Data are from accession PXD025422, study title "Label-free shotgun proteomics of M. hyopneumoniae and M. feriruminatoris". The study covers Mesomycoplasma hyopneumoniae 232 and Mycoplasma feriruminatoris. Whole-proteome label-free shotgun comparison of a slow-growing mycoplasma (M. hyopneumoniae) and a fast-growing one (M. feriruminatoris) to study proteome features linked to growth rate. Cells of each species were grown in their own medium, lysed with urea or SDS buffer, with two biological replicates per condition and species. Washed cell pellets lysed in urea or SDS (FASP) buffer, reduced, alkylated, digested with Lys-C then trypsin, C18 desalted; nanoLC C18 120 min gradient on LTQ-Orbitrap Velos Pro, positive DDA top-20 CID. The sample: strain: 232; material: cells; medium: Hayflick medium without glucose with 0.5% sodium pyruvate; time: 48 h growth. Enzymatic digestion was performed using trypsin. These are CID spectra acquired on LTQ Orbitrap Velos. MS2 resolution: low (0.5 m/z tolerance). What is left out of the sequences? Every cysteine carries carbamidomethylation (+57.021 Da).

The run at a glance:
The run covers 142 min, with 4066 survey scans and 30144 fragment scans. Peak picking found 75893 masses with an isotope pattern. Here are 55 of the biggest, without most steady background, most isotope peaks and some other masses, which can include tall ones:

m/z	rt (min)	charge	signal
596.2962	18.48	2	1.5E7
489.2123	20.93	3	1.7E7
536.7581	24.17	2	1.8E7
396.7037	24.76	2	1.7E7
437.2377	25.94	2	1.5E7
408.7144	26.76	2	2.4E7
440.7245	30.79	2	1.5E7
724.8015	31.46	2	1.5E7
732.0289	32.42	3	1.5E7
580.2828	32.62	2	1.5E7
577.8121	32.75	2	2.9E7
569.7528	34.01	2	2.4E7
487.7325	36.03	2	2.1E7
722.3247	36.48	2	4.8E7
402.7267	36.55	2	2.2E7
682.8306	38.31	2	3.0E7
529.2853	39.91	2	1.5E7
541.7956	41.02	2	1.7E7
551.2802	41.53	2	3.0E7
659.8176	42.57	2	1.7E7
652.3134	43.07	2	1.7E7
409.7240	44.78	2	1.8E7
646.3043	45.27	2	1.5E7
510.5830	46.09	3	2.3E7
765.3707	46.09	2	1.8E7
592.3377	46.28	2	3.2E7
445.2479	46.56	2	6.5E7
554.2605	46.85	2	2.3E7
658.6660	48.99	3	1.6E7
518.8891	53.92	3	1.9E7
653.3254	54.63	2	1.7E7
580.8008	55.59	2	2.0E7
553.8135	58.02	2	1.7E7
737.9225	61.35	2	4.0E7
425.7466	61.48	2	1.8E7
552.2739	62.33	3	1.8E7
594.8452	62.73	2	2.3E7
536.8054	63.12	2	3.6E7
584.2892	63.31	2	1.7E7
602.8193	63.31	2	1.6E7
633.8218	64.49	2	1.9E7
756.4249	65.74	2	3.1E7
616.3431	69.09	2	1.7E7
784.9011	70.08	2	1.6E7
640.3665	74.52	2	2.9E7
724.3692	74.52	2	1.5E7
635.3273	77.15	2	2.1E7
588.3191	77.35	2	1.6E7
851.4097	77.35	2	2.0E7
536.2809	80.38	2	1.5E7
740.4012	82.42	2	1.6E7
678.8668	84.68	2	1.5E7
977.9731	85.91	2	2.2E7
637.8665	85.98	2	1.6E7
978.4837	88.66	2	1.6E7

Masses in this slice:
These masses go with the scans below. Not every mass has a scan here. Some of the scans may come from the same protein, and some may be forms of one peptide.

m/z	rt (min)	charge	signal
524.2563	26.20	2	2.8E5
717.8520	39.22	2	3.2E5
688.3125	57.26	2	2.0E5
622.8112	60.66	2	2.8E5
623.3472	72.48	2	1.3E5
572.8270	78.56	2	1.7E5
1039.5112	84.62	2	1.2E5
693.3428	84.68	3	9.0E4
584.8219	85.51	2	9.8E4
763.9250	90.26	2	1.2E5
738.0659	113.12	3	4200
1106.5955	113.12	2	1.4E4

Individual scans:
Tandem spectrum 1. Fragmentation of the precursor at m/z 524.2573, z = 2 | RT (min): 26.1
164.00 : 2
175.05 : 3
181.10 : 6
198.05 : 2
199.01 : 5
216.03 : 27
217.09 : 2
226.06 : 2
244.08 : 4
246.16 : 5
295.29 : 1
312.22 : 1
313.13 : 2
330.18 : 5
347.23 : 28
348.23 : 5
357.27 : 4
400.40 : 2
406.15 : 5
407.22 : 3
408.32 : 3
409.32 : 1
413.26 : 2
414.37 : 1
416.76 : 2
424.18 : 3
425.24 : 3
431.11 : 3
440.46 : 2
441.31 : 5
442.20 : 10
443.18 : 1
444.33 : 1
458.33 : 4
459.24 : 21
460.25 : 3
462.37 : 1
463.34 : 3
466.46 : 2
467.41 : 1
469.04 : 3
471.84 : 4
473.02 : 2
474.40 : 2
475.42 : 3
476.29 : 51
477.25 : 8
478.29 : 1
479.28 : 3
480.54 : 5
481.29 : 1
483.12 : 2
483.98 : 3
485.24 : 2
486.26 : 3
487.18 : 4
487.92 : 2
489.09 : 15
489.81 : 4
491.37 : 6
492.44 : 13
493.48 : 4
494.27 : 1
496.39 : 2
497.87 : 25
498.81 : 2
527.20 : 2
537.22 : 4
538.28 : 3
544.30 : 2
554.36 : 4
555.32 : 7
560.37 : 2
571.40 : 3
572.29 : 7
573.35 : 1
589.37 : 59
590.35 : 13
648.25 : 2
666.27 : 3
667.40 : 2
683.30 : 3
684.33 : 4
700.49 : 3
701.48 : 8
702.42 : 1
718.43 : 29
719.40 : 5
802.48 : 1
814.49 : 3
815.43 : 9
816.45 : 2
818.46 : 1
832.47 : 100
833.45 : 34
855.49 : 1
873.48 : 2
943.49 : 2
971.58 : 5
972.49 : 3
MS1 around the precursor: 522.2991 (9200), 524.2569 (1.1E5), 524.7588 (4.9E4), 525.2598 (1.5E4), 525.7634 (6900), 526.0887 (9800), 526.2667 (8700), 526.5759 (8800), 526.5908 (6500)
Suggested sequence: SQNELETAR (prob. 0.99)
Peak identities:
- y2+, 246.16
- y3+, 347.23
- y4+, 476.29
- y5+, 589.37
- y6+, 718.43
- y7+, 832.47
- b2+, 216.03
- b4+, 459.24
- y4-H2O+, 458.33
- y5-H2O+, 571.40
- y6-H2O+, 700.49
- y7-H2O+, 814.49
- y7-NH3+, 815.43
- y8-NH3+, 943.49
- b2-H2O+, 198.05
- b4-H2O+, 441.31
- b4-NH3+, 442.20
- b5-H2O+, 554.36
- b5-NH3+, 555.32
- b6-H2O+, 683.30
- b6-NH3+, 684.33
- b6+ or y6-NH3+, 701.48
- b4-NH3+ M+1, 443.18
- b4+ M+1, 460.25
- y4+ M+1, 477.25
- y5+ M+1, 590.35
- y6+ M+1, 719.40
- y7-NH3+ M+1, 816.45
- y7+ M+1, 833.45

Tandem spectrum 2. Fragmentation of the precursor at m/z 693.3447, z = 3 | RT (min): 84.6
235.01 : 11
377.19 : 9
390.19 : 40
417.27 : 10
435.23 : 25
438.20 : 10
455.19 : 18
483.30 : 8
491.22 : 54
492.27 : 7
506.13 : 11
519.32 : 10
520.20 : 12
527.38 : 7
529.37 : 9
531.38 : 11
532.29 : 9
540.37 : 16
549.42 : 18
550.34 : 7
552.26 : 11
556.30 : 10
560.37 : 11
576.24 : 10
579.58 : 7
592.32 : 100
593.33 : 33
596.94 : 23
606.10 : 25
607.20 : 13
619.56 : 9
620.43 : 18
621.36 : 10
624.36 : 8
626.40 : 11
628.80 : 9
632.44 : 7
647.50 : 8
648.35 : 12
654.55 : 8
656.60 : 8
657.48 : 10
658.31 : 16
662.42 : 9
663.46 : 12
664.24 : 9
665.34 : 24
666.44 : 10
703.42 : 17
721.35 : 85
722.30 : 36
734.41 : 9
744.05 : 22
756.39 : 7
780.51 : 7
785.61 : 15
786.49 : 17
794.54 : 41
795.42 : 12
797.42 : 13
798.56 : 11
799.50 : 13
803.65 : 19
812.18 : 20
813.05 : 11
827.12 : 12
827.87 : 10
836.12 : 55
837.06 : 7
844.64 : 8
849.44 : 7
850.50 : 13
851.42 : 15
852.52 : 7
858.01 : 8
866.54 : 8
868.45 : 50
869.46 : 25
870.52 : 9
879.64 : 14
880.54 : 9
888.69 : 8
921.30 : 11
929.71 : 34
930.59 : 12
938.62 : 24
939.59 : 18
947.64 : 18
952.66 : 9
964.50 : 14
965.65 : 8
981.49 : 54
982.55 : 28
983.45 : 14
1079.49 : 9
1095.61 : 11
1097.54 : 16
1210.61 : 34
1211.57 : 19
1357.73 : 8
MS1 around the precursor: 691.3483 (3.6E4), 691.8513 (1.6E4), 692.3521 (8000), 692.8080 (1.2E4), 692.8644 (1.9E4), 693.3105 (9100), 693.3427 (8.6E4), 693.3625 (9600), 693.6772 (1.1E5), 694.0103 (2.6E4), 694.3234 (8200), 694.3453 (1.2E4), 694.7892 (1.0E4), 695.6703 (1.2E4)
Suggested sequence: ALGNVNLDAINDFETTSQR (prob. 0.99)
Peak identities:
- y3+, 390.19
- y4+, 491.22
- y5+, 592.32
- y6+, 721.35
- y7+, 868.45
- y8+, 983.45
- y9+, 1097.54
- y9++, 549.42
- y17++, 947.64
- b5+, 455.19
- b8+, 797.42
- b10+, 981.49
- b11+, 1095.61
- b13+, 1357.73
- b14++, 744.05
- b15++, 794.54
- b17++, 888.69
- b18++, 952.66
- y11-H2O++, 632.44
- b5-NH3+, 438.20
- b6-NH3+, 552.26
- b7-NH3+, 665.34
- b8-NH3+, 780.51
- b16-H2O++, 836.12
- b12-H2O++ or y10-H2O++, 596.94
- b12++ or y10++, 606.10
- y7-NH3+ or b9-NH3+, 851.42
- y10+ or b12+, 1210.61
- y5+ M+1, 593.33
- b7-NH3+ M+1, 666.44
- y6+ M+1, 722.30
- y7+ M+1, 869.46
- b10+ M+1, 982.55

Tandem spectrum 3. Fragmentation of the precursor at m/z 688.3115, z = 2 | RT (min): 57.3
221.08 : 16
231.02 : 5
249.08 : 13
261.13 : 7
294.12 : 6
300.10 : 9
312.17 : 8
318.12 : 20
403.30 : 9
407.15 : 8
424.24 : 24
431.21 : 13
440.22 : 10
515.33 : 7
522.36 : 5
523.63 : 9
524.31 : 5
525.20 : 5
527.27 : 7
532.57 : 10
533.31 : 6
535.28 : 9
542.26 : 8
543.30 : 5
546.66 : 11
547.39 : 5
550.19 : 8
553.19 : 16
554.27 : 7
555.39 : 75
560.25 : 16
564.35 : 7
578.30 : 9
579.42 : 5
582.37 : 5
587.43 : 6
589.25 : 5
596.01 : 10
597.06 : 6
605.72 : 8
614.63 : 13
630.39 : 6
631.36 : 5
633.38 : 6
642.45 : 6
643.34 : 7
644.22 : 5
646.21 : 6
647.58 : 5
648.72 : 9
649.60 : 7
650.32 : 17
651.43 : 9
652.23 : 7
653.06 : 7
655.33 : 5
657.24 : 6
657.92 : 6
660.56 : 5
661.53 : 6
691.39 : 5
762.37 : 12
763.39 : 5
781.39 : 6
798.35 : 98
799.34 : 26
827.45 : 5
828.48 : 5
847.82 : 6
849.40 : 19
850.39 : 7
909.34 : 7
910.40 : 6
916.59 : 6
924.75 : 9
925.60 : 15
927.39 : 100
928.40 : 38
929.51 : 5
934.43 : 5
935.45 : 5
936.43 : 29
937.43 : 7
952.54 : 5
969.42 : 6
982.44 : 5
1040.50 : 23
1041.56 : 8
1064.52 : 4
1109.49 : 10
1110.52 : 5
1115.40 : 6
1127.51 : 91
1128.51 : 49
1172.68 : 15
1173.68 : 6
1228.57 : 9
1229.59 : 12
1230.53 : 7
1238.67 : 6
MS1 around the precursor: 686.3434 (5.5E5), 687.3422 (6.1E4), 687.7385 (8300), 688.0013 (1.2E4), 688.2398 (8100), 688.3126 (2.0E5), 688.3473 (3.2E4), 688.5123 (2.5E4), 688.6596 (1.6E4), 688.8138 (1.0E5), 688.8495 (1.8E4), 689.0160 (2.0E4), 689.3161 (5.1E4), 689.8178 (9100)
Suggested sequence: FTSLEMNEYNK (prob. 0.99)
Peak identities:
- y2+, 261.13
- y3+, 424.24
- y4+, 553.19
- y6+, 798.35
- y7+, 927.39
- y8+, 1040.50
- y9+, 1127.51
- y10+, 1228.57
- b2+, 249.08
- b5+, 578.30
- b8+, 952.54
- b9+, 1115.40
- b10+, 1229.59
- y3-NH3+, 407.15
- y4-H2O+, 535.28
- y5-NH3+, 650.32
- y6-NH3+, 781.39
- y7-H2O+, 909.34
- y9-H2O+, 1109.49
- y9-H2O++, 555.39
- b3-H2O+, 318.12
- b4-H2O+, 431.21
- b5-H2O+, 560.25
- b6-H2O+, 691.39
- b8-H2O+, 934.43
- b8-NH3+, 935.45
- a2+, 221.08
- y4+ M+1, 554.27
- y5-NH3+ M+1, 651.43
- y6+ M+1, 799.34
- y7+ M+1, 928.40
- y8+ M+1, 1041.56
- y9+ M+1, 1128.51
- b10+ M+1, 1230.53

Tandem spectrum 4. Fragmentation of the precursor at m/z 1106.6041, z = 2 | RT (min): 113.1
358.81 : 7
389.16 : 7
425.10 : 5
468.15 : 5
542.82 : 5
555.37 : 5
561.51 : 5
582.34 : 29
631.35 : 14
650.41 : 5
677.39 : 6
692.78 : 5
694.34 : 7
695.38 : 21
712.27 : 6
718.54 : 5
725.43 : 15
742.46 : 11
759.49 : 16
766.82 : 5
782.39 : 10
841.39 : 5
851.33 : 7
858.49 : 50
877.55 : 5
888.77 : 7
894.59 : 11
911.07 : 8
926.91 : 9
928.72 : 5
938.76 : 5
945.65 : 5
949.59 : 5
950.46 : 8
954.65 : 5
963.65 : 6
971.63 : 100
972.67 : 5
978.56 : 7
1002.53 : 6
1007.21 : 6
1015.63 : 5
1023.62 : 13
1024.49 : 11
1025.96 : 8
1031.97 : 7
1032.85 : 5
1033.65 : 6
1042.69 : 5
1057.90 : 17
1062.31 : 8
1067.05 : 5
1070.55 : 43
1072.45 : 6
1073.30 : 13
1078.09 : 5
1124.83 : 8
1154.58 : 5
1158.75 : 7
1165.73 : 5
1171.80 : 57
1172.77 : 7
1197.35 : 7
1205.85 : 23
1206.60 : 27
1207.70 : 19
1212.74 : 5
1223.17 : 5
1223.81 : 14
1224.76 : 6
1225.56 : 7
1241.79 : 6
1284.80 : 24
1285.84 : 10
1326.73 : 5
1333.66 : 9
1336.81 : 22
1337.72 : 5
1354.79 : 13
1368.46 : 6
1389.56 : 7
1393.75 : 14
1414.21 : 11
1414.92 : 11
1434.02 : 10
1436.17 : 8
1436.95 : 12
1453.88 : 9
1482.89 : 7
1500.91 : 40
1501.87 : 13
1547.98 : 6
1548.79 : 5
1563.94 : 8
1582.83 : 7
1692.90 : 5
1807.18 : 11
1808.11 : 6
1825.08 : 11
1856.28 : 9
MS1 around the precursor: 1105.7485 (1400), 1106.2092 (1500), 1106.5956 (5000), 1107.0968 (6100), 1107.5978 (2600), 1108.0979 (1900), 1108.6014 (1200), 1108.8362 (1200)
Suggested sequence: QLDNQISELTVLVQELNQK (prob. 0.90)
Peak identities:
- y3+, 389.16
- y5+, 631.35
- y6+, 759.49
- y7+, 858.49
- y8+, 971.63
- y9+, 1070.55
- y10+, 1171.80
- y11+, 1284.80
- y13+, 1500.91
- y18++, 1042.69
- b11+, 1241.79
- b12+, 1354.79
- b13+, 1453.88
- y6-NH3+, 742.46
- y8-NH3+, 954.65
- y13-H2O+, 1482.89
- b5-NH3+, 582.34
- b6-H2O+, 694.34
- b6-NH3+, 695.38
- b7-NH3+, 782.39
- b9-H2O+, 1023.62
- b11-H2O+, 1223.81
- b12-H2O+, 1336.81
- b14-H2O+, 1563.94
- b15-H2O+, 1692.90
- y8+ M+1, 972.67
- y10+ M+1, 1172.77
- y11+ M+1, 1285.84
- y13+ M+1, 1501.87

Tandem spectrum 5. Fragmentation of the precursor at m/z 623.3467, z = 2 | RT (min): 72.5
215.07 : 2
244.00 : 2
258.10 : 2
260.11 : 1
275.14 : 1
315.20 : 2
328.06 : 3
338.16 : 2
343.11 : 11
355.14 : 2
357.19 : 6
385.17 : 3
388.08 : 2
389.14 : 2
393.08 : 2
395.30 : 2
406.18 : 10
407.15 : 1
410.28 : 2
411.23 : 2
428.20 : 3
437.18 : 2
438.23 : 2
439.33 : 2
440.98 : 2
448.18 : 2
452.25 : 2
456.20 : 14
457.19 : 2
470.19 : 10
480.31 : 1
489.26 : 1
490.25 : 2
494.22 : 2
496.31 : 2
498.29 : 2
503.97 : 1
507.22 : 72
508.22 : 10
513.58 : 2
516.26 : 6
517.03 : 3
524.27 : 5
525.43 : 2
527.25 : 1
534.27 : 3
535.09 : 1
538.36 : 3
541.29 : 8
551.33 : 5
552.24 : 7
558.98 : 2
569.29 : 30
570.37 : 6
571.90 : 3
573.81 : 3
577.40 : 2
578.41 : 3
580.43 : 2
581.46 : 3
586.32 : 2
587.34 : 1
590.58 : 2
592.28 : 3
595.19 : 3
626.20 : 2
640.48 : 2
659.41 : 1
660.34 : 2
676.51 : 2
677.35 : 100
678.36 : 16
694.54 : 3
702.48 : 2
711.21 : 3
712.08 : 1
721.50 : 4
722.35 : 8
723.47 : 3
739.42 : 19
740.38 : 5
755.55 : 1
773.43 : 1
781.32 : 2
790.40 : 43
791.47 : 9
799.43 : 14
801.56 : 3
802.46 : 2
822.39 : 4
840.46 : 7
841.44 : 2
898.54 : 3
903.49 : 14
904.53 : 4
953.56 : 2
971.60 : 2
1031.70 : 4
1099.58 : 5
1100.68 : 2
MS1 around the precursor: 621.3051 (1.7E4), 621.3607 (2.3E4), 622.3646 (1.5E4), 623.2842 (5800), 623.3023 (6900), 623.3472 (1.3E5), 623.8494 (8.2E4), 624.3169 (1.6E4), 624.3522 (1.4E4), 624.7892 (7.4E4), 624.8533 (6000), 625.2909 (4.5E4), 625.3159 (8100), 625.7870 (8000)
Suggested sequence: VDQLLGITMQK (prob. 0.99)
Peak identities:
- y3+, 406.18
- y4+, 507.22
- y6+, 677.35
- y7+, 790.40
- y8+, 903.49
- y9+, 1031.70
- y9++, 516.26
- y10++, 573.81
- b2+, 215.07
- b3+, 343.11
- b4+, 456.20
- b5+, 569.29
- b7+, 739.42
- b8+, 840.46
- b10+, 1099.58
- y3-H2O+, 388.08
- b5-H2O+, 551.33
- b5-NH3+, 552.24
- b7-H2O+, 721.50
- b7-NH3+, 722.35
- b8-H2O+, 822.39
- a4+, 428.20
- a5+, 541.29
- y3+ M+1, 407.15
- b4+ M+1, 457.19
- y4+ M+1, 508.22
- b5+ M+1, 570.37
- y6+ M+1, 678.36
- b7-NH3+ M+1, 723.47
- b7+ M+1, 740.38
- y7+ M+1, 791.47
- b8+ M+1, 841.44
- y8+ M+1, 904.53
- b10+ M+1, 1100.68

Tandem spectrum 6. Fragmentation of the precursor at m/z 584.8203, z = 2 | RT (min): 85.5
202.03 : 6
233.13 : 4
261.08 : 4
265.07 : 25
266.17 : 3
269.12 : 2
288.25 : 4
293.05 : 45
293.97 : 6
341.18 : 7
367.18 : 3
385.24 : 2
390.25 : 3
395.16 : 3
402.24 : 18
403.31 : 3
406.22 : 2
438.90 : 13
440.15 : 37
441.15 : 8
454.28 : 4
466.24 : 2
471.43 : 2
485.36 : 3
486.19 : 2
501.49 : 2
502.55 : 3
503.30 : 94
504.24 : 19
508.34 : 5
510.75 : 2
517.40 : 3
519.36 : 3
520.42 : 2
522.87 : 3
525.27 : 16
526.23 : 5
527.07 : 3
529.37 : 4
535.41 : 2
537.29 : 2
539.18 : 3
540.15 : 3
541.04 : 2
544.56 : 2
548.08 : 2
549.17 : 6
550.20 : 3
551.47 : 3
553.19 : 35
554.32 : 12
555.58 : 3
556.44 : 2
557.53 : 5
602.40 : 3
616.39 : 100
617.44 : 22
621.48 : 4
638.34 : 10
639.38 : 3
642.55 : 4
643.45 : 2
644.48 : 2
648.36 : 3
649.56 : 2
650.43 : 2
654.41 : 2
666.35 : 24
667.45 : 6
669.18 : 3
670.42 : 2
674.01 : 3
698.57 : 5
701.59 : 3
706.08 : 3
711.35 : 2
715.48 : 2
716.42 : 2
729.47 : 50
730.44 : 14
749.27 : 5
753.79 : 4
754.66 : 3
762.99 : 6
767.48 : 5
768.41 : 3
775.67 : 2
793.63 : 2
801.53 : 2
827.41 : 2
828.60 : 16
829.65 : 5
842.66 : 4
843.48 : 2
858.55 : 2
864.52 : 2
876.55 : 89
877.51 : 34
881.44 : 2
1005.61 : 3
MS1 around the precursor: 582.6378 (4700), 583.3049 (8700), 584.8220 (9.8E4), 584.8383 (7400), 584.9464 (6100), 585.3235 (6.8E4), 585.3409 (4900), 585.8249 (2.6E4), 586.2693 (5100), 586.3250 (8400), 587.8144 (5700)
Suggested sequence: YEFLITNLR (prob. 0.99)
Peak identities:
- y2+, 288.25
- y3+, 402.24
- y4+, 503.30
- y5+, 616.39
- y6+, 729.47
- y7+, 876.55
- y7++, 438.90
- y8+, 1005.61
- b2+, 293.05
- b3+, 440.15
- b4+, 553.19
- b5+, 666.35
- b6+, 767.48
- b7+, 881.44
- y4-H2O+, 485.36
- y7-H2O+, 858.55
- b5-H2O+, 648.36
- a2+, 265.07
- a4+, 525.27
- a5+, 638.34
- y3+ M+1, 403.31
- b3+ M+1, 441.15
- y4+ M+1, 504.24
- b4+ M+1, 554.32
- y5+ M+1, 617.44
- b5+ M+1, 667.45
- y6+ M+1, 730.44
- y7+ M+1, 877.51

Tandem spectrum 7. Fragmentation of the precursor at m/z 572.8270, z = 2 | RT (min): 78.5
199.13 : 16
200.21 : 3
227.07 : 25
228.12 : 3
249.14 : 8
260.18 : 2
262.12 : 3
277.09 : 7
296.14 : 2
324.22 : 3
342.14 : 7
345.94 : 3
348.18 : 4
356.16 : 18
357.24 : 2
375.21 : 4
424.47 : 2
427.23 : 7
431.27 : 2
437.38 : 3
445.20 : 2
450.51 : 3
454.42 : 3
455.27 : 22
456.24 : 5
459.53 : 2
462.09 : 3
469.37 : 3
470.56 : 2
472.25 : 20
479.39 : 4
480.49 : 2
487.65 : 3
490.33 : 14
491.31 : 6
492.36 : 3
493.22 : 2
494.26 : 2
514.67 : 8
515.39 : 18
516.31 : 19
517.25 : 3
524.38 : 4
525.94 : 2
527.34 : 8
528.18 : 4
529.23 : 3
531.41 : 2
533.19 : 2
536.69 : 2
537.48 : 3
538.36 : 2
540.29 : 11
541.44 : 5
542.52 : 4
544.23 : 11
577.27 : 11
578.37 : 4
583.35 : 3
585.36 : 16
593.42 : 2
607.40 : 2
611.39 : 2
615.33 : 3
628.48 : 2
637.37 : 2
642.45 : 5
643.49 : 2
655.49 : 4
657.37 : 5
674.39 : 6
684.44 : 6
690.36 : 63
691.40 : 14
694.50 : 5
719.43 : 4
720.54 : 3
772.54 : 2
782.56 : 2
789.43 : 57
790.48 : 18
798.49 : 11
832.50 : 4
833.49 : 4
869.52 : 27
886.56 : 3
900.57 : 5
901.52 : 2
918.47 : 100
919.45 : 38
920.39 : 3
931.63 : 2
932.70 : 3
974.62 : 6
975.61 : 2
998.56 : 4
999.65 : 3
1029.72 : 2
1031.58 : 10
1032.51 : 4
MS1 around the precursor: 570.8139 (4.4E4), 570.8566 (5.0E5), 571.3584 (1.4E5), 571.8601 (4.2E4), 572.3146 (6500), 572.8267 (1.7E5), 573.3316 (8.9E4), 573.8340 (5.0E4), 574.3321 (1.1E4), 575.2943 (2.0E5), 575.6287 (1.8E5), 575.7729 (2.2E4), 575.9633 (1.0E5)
Suggested sequence: ILEVISDLDK (prob. 0.99)
Peak identities:
- y2+, 262.12
- y3+, 375.21
- y4+, 490.33
- y5+, 577.27
- y6+, 690.36
- y7+, 789.43
- y8+, 918.47
- y9+, 1031.58
- y9++, 516.31
- b2+, 227.07
- b3+, 356.16
- b4+, 455.27
- b6+, 655.49
- b9+, 998.56
- y4-H2O+, 472.25
- b6-H2O+, 637.37
- a2+, 199.13
- b4+ M+1, 456.24
- y4+ M+1, 491.31
- y5+ M+1, 578.37
- y6+ M+1, 691.40
- y7+ M+1, 790.48
- y8+ M+1, 919.45
- y9+ M+1, 1032.51

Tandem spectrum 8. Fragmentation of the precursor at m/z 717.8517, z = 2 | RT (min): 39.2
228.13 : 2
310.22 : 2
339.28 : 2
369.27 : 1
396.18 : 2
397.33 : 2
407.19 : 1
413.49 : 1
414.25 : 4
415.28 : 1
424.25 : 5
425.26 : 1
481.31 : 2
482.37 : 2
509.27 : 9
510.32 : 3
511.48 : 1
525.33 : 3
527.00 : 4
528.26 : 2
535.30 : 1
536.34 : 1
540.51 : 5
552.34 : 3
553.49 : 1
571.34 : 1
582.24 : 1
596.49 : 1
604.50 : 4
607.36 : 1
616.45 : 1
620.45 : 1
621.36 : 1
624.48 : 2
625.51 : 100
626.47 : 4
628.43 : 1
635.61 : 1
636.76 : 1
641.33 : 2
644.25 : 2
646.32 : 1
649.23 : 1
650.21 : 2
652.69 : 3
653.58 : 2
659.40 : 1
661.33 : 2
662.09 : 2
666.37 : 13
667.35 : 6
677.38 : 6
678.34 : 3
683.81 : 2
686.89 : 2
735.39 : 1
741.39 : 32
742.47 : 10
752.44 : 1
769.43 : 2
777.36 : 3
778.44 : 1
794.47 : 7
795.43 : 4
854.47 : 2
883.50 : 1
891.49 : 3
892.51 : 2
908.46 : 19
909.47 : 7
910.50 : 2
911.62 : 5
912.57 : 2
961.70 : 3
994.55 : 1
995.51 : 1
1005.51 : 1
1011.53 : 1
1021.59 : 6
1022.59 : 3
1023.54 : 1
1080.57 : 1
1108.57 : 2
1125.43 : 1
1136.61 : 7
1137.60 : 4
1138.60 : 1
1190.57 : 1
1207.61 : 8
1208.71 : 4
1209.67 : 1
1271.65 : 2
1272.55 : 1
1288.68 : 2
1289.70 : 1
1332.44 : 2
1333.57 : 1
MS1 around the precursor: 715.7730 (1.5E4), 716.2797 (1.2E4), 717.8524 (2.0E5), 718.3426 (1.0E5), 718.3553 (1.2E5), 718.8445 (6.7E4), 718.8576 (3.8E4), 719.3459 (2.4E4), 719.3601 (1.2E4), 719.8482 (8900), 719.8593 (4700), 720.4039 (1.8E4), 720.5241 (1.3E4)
Suggested sequence: INADLNQNQNYK (prob. 0.99)
Peak identities:
- y2+, 310.22
- y3+, 424.25
- y4+, 552.34
- y5+, 666.37
- y6+, 794.47
- y7+, 908.46
- y8+, 1021.59
- y9+, 1136.61
- y10+, 1207.61
- y10++, 604.50
- y11++, 661.33
- b4+, 414.25
- y6-NH3+, 777.36
- y7-NH3+, 891.49
- b4-H2O+, 396.18
- b4-NH3+, 397.33
- b5-H2O+, 509.27
- b6-NH3+, 624.48
- a7+, 741.39
- b4+ M+1, 415.28
- y3+ M+1, 425.26
- y4+ M+1, 553.49
- y5+ M+1, 667.35
- y6-NH3+ M+1, 778.44
- y6+ M+1, 795.43
- y7+ M+1, 909.47
- y8+ M+1, 1022.59
- y9+ M+1, 1137.60
- y10+ M+1, 1208.71

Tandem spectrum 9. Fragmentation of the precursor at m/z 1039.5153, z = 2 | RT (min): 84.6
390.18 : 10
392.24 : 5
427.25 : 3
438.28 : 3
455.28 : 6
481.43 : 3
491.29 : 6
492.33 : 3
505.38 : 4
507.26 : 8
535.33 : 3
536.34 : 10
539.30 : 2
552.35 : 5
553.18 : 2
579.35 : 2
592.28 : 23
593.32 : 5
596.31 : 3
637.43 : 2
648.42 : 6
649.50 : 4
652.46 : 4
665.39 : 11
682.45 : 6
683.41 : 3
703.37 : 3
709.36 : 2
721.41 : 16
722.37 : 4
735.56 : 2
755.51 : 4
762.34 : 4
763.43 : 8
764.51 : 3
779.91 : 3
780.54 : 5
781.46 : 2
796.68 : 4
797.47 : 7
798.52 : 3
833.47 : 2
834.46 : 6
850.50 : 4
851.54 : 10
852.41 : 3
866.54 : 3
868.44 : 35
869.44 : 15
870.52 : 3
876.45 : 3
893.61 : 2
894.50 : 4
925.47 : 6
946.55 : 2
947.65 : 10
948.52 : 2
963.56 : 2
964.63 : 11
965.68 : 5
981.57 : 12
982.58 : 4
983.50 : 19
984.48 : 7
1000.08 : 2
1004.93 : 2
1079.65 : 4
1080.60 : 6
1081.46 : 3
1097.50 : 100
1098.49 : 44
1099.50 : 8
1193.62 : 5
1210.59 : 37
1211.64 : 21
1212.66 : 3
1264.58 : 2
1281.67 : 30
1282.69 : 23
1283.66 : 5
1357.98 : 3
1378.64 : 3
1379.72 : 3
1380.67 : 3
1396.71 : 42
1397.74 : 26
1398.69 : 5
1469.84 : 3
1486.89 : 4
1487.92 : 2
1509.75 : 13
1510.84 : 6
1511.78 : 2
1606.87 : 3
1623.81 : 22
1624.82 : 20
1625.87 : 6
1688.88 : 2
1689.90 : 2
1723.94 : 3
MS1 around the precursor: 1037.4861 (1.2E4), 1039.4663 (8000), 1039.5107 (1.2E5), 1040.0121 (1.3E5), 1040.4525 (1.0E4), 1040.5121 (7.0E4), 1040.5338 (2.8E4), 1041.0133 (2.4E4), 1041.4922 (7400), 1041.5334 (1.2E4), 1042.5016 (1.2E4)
Same neutral mass as scan 2, at another charge and at about the same time. The peaks in common include that scan's b10+, y3+, y4+, y5+, y6+, y8+, y9+ and y17++.
Suggested sequence: ALGNVNLDAINDFETTSQR (prob. 0.99)
Peak identities:
- y3+, 390.18
- y4+, 491.29
- y5+, 592.28
- y6+, 721.41
- y8+, 983.50
- y9+, 1097.50
- y10+, 1210.59
- y11+, 1281.67
- y12+, 1396.71
- y13+, 1509.75
- y14+, 1623.81
- y17++, 947.65
- b5+, 455.28
- b7+, 682.45
- b8+, 797.47
- b10+, 981.57
- b16+, 1688.88
- y6-H2O+, 703.37
- y11-NH3+, 1264.58
- y12-H2O+, 1378.64
- y12-NH3+, 1379.72
- b5-NH3+, 438.28
- b6-NH3+, 552.35
- b7-NH3+, 665.39
- b8-NH3+, 780.54
- b10-H2O+, 963.56
- b10-NH3+, 964.63
- a5+, 427.25
- b9-NH3+ or y7-NH3+, 851.54
- y7+ or b9+, 868.44
- y4+ M+1, 492.33
- b6-NH3+ M+1, 553.18
- y5+ M+1, 593.32
- b7+ M+1, 683.41
- y6+ M+1, 722.37
- b8-NH3+ M+1, 781.46
- b8+ M+1, 798.52
- b10-NH3+ M+1, 965.68
- b10+ M+1, 982.58
- y8+ M+1, 984.48
- y9+ M+1, 1098.49
- y10+ M+1, 1211.64
- y11+ M+1, 1282.69
- y12-NH3+ M+1, 1380.67
- y12+ M+1, 1397.74
- y13+ M+1, 1510.84
- y14+ M+1, 1624.82
- b16+ M+1, 1689.90

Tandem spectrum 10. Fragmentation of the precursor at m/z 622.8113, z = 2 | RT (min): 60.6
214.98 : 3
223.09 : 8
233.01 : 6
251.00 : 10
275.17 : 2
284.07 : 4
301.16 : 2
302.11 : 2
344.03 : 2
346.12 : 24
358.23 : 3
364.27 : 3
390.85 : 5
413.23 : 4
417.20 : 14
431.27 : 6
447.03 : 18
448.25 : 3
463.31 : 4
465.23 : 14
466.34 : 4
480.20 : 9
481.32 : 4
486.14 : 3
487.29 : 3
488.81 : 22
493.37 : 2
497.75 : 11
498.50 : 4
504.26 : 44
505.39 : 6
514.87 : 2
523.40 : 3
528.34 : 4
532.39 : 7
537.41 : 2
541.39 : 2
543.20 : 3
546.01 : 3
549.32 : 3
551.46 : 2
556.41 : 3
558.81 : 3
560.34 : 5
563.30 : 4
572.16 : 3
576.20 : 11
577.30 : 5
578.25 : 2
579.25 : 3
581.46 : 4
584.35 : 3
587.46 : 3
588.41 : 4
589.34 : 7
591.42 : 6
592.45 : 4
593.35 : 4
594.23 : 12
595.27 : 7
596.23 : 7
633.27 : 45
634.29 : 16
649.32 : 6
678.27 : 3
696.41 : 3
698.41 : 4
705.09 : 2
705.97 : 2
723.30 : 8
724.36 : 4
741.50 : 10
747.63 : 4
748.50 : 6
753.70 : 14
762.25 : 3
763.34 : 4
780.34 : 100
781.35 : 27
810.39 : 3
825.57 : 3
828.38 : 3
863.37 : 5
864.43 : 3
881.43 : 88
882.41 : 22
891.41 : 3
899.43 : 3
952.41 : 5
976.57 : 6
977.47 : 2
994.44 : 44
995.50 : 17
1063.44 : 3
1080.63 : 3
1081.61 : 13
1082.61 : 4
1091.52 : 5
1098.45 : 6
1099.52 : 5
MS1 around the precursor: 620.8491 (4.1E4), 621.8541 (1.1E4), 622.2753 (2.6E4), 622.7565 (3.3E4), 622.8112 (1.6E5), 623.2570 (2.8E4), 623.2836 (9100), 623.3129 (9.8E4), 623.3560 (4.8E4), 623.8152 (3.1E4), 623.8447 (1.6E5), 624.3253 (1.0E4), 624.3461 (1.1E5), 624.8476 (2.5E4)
Suggested sequence: YSLTFESAAQK (prob. 0.99)
Peak identities:
- y2+, 275.17
- y4+, 417.20
- y5+, 504.26
- y6+, 633.27
- y7+, 780.34
- y8+, 881.43
- y9+, 994.44
- y9++, 497.75
- y10+, 1081.61
- b2+, 251.00
- b4+, 465.23
- b6+, 741.50
- b7+, 828.38
- b8+, 899.43
- b10+, 1098.45
- y7-NH3+, 763.34
- y8-H2O+, 863.37
- y9-H2O++, 488.81
- b2-H2O+, 233.01
- b5-H2O+, 594.23
- b6-H2O+, 723.30
- b7-H2O+, 810.39
- b9-H2O+, 952.41
- a2+, 223.09
- y3+ or b3-H2O+, 346.12
- b4+ M+1, 466.34
- y5+ M+1, 505.39
- y6+ M+1, 634.29
- b6-H2O+ M+1, 724.36
- y7+ M+1, 781.35
- y8+ M+1, 882.41
- y9+ M+1, 995.50
- y10+ M+1, 1082.61
- b10+ M+1, 1099.52

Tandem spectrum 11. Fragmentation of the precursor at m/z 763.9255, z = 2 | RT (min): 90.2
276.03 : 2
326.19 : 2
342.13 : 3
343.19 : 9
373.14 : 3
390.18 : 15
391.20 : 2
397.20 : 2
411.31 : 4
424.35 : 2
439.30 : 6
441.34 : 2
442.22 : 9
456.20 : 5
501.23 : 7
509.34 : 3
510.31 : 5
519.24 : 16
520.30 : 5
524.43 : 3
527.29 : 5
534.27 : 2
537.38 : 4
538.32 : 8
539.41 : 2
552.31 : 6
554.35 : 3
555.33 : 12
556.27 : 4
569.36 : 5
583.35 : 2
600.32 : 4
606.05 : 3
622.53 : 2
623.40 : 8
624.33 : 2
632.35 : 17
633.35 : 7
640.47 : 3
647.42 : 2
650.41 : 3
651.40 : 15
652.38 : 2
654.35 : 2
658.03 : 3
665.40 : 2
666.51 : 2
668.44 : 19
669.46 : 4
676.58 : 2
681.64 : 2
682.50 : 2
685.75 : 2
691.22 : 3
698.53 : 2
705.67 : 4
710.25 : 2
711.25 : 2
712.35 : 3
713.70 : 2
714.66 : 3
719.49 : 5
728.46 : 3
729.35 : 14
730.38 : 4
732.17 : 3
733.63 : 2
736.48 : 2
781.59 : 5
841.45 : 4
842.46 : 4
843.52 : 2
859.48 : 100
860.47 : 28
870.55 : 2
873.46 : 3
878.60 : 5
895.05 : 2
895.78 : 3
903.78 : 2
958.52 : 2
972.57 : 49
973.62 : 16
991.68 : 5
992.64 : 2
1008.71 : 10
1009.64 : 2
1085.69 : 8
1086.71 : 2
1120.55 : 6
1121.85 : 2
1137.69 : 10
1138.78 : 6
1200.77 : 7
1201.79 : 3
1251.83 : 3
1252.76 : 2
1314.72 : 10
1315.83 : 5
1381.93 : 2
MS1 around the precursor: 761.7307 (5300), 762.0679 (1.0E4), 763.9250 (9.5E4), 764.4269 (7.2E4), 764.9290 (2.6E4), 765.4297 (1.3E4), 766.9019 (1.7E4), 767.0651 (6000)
Suggested sequence: VLNDLILNLENEK (prob. 0.99)
Peak identities:
- y3+, 390.18
- y4+, 519.24
- y5+, 632.35
- y7+, 859.48
- y8+, 972.57
- y9+, 1085.69
- y10+, 1200.77
- y11+, 1314.72
- b4+, 442.22
- b5+, 555.33
- b6+, 668.44
- b7+, 781.59
- b9+, 1008.71
- b10+, 1137.69
- b11+, 1251.83
- y4-H2O+, 501.23
- y6-H2O+, 728.46
- y6-NH3+, 729.35
- y7-H2O+, 841.45
- y7-NH3+, 842.46
- b5-H2O+, 537.38
- b5-NH3+, 538.32
- b6-H2O+, 650.41
- b6-NH3+, 651.40
- b8-NH3+, 878.60
- b9-NH3+, 991.68
- a5+, 527.29
- a6+, 640.47
- y3+ M+1, 391.20
- y4+ M+1, 520.30
- b5-NH3+ M+1, 539.41
- b5+ M+1, 556.27
- y5+ M+1, 633.35
- b6-NH3+ M+1, 652.38
- b6+ M+1, 669.46
- y6-NH3+ M+1, 730.38
- y7-NH3+ M+1, 843.52
- y7+ M+1, 860.47
- y8+ M+1, 973.62
- b9-NH3+ M+1, 992.64
- b9+ M+1, 1009.64
- y9+ M+1, 1086.71
- b10+ M+1, 1138.78
- y10+ M+1, 1201.79
- b11+ M+1, 1252.76
- y11+ M+1, 1315.83

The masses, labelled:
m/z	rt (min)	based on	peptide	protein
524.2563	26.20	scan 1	SQNELETAR	p115
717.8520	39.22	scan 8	INADLNQNQNYK	p115
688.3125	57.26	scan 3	FTSLEMNEYNK	Ribonuclease (Q6Q9H5)
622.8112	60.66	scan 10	YSLTFESAAQK	p115
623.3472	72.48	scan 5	VDQLLGITMQK	p115
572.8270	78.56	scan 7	ILEVISDLDK	p115
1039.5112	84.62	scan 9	ALGNVNLDAINDFETTSQR	p115
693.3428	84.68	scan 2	ALGNVNLDAINDFETTSQR	p115
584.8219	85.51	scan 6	YEFLITNLR	p115
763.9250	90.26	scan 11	VLNDLILNLENEK	Ribonuclease (Q6Q9H5)
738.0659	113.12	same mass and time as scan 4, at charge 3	QLDNQISELTVLVQELNQK	p115
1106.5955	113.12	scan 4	QLDNQISELTVLVQELNQK	p115

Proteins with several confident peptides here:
- Scans 1, 2, 4, 5, 6, 7, 8, 9 and 10: 8 peptides of Chromosome partition protein Smc (p115, Q5ZZM9, Mesomycoplasma hyopneumoniae). These scans cover residues 687-705, 709-720, 723-731, 738-748, 771-789, 796-804, 807-816 and 946-956 of its 979 residues.
- Scans 3 and 11: 2 peptides of Ribonuclease (Q6Q9H5, Mesomycoplasma hyopneumoniae). These scans cover residues 1140-1150 and 1169-1181 of its 1182 residues.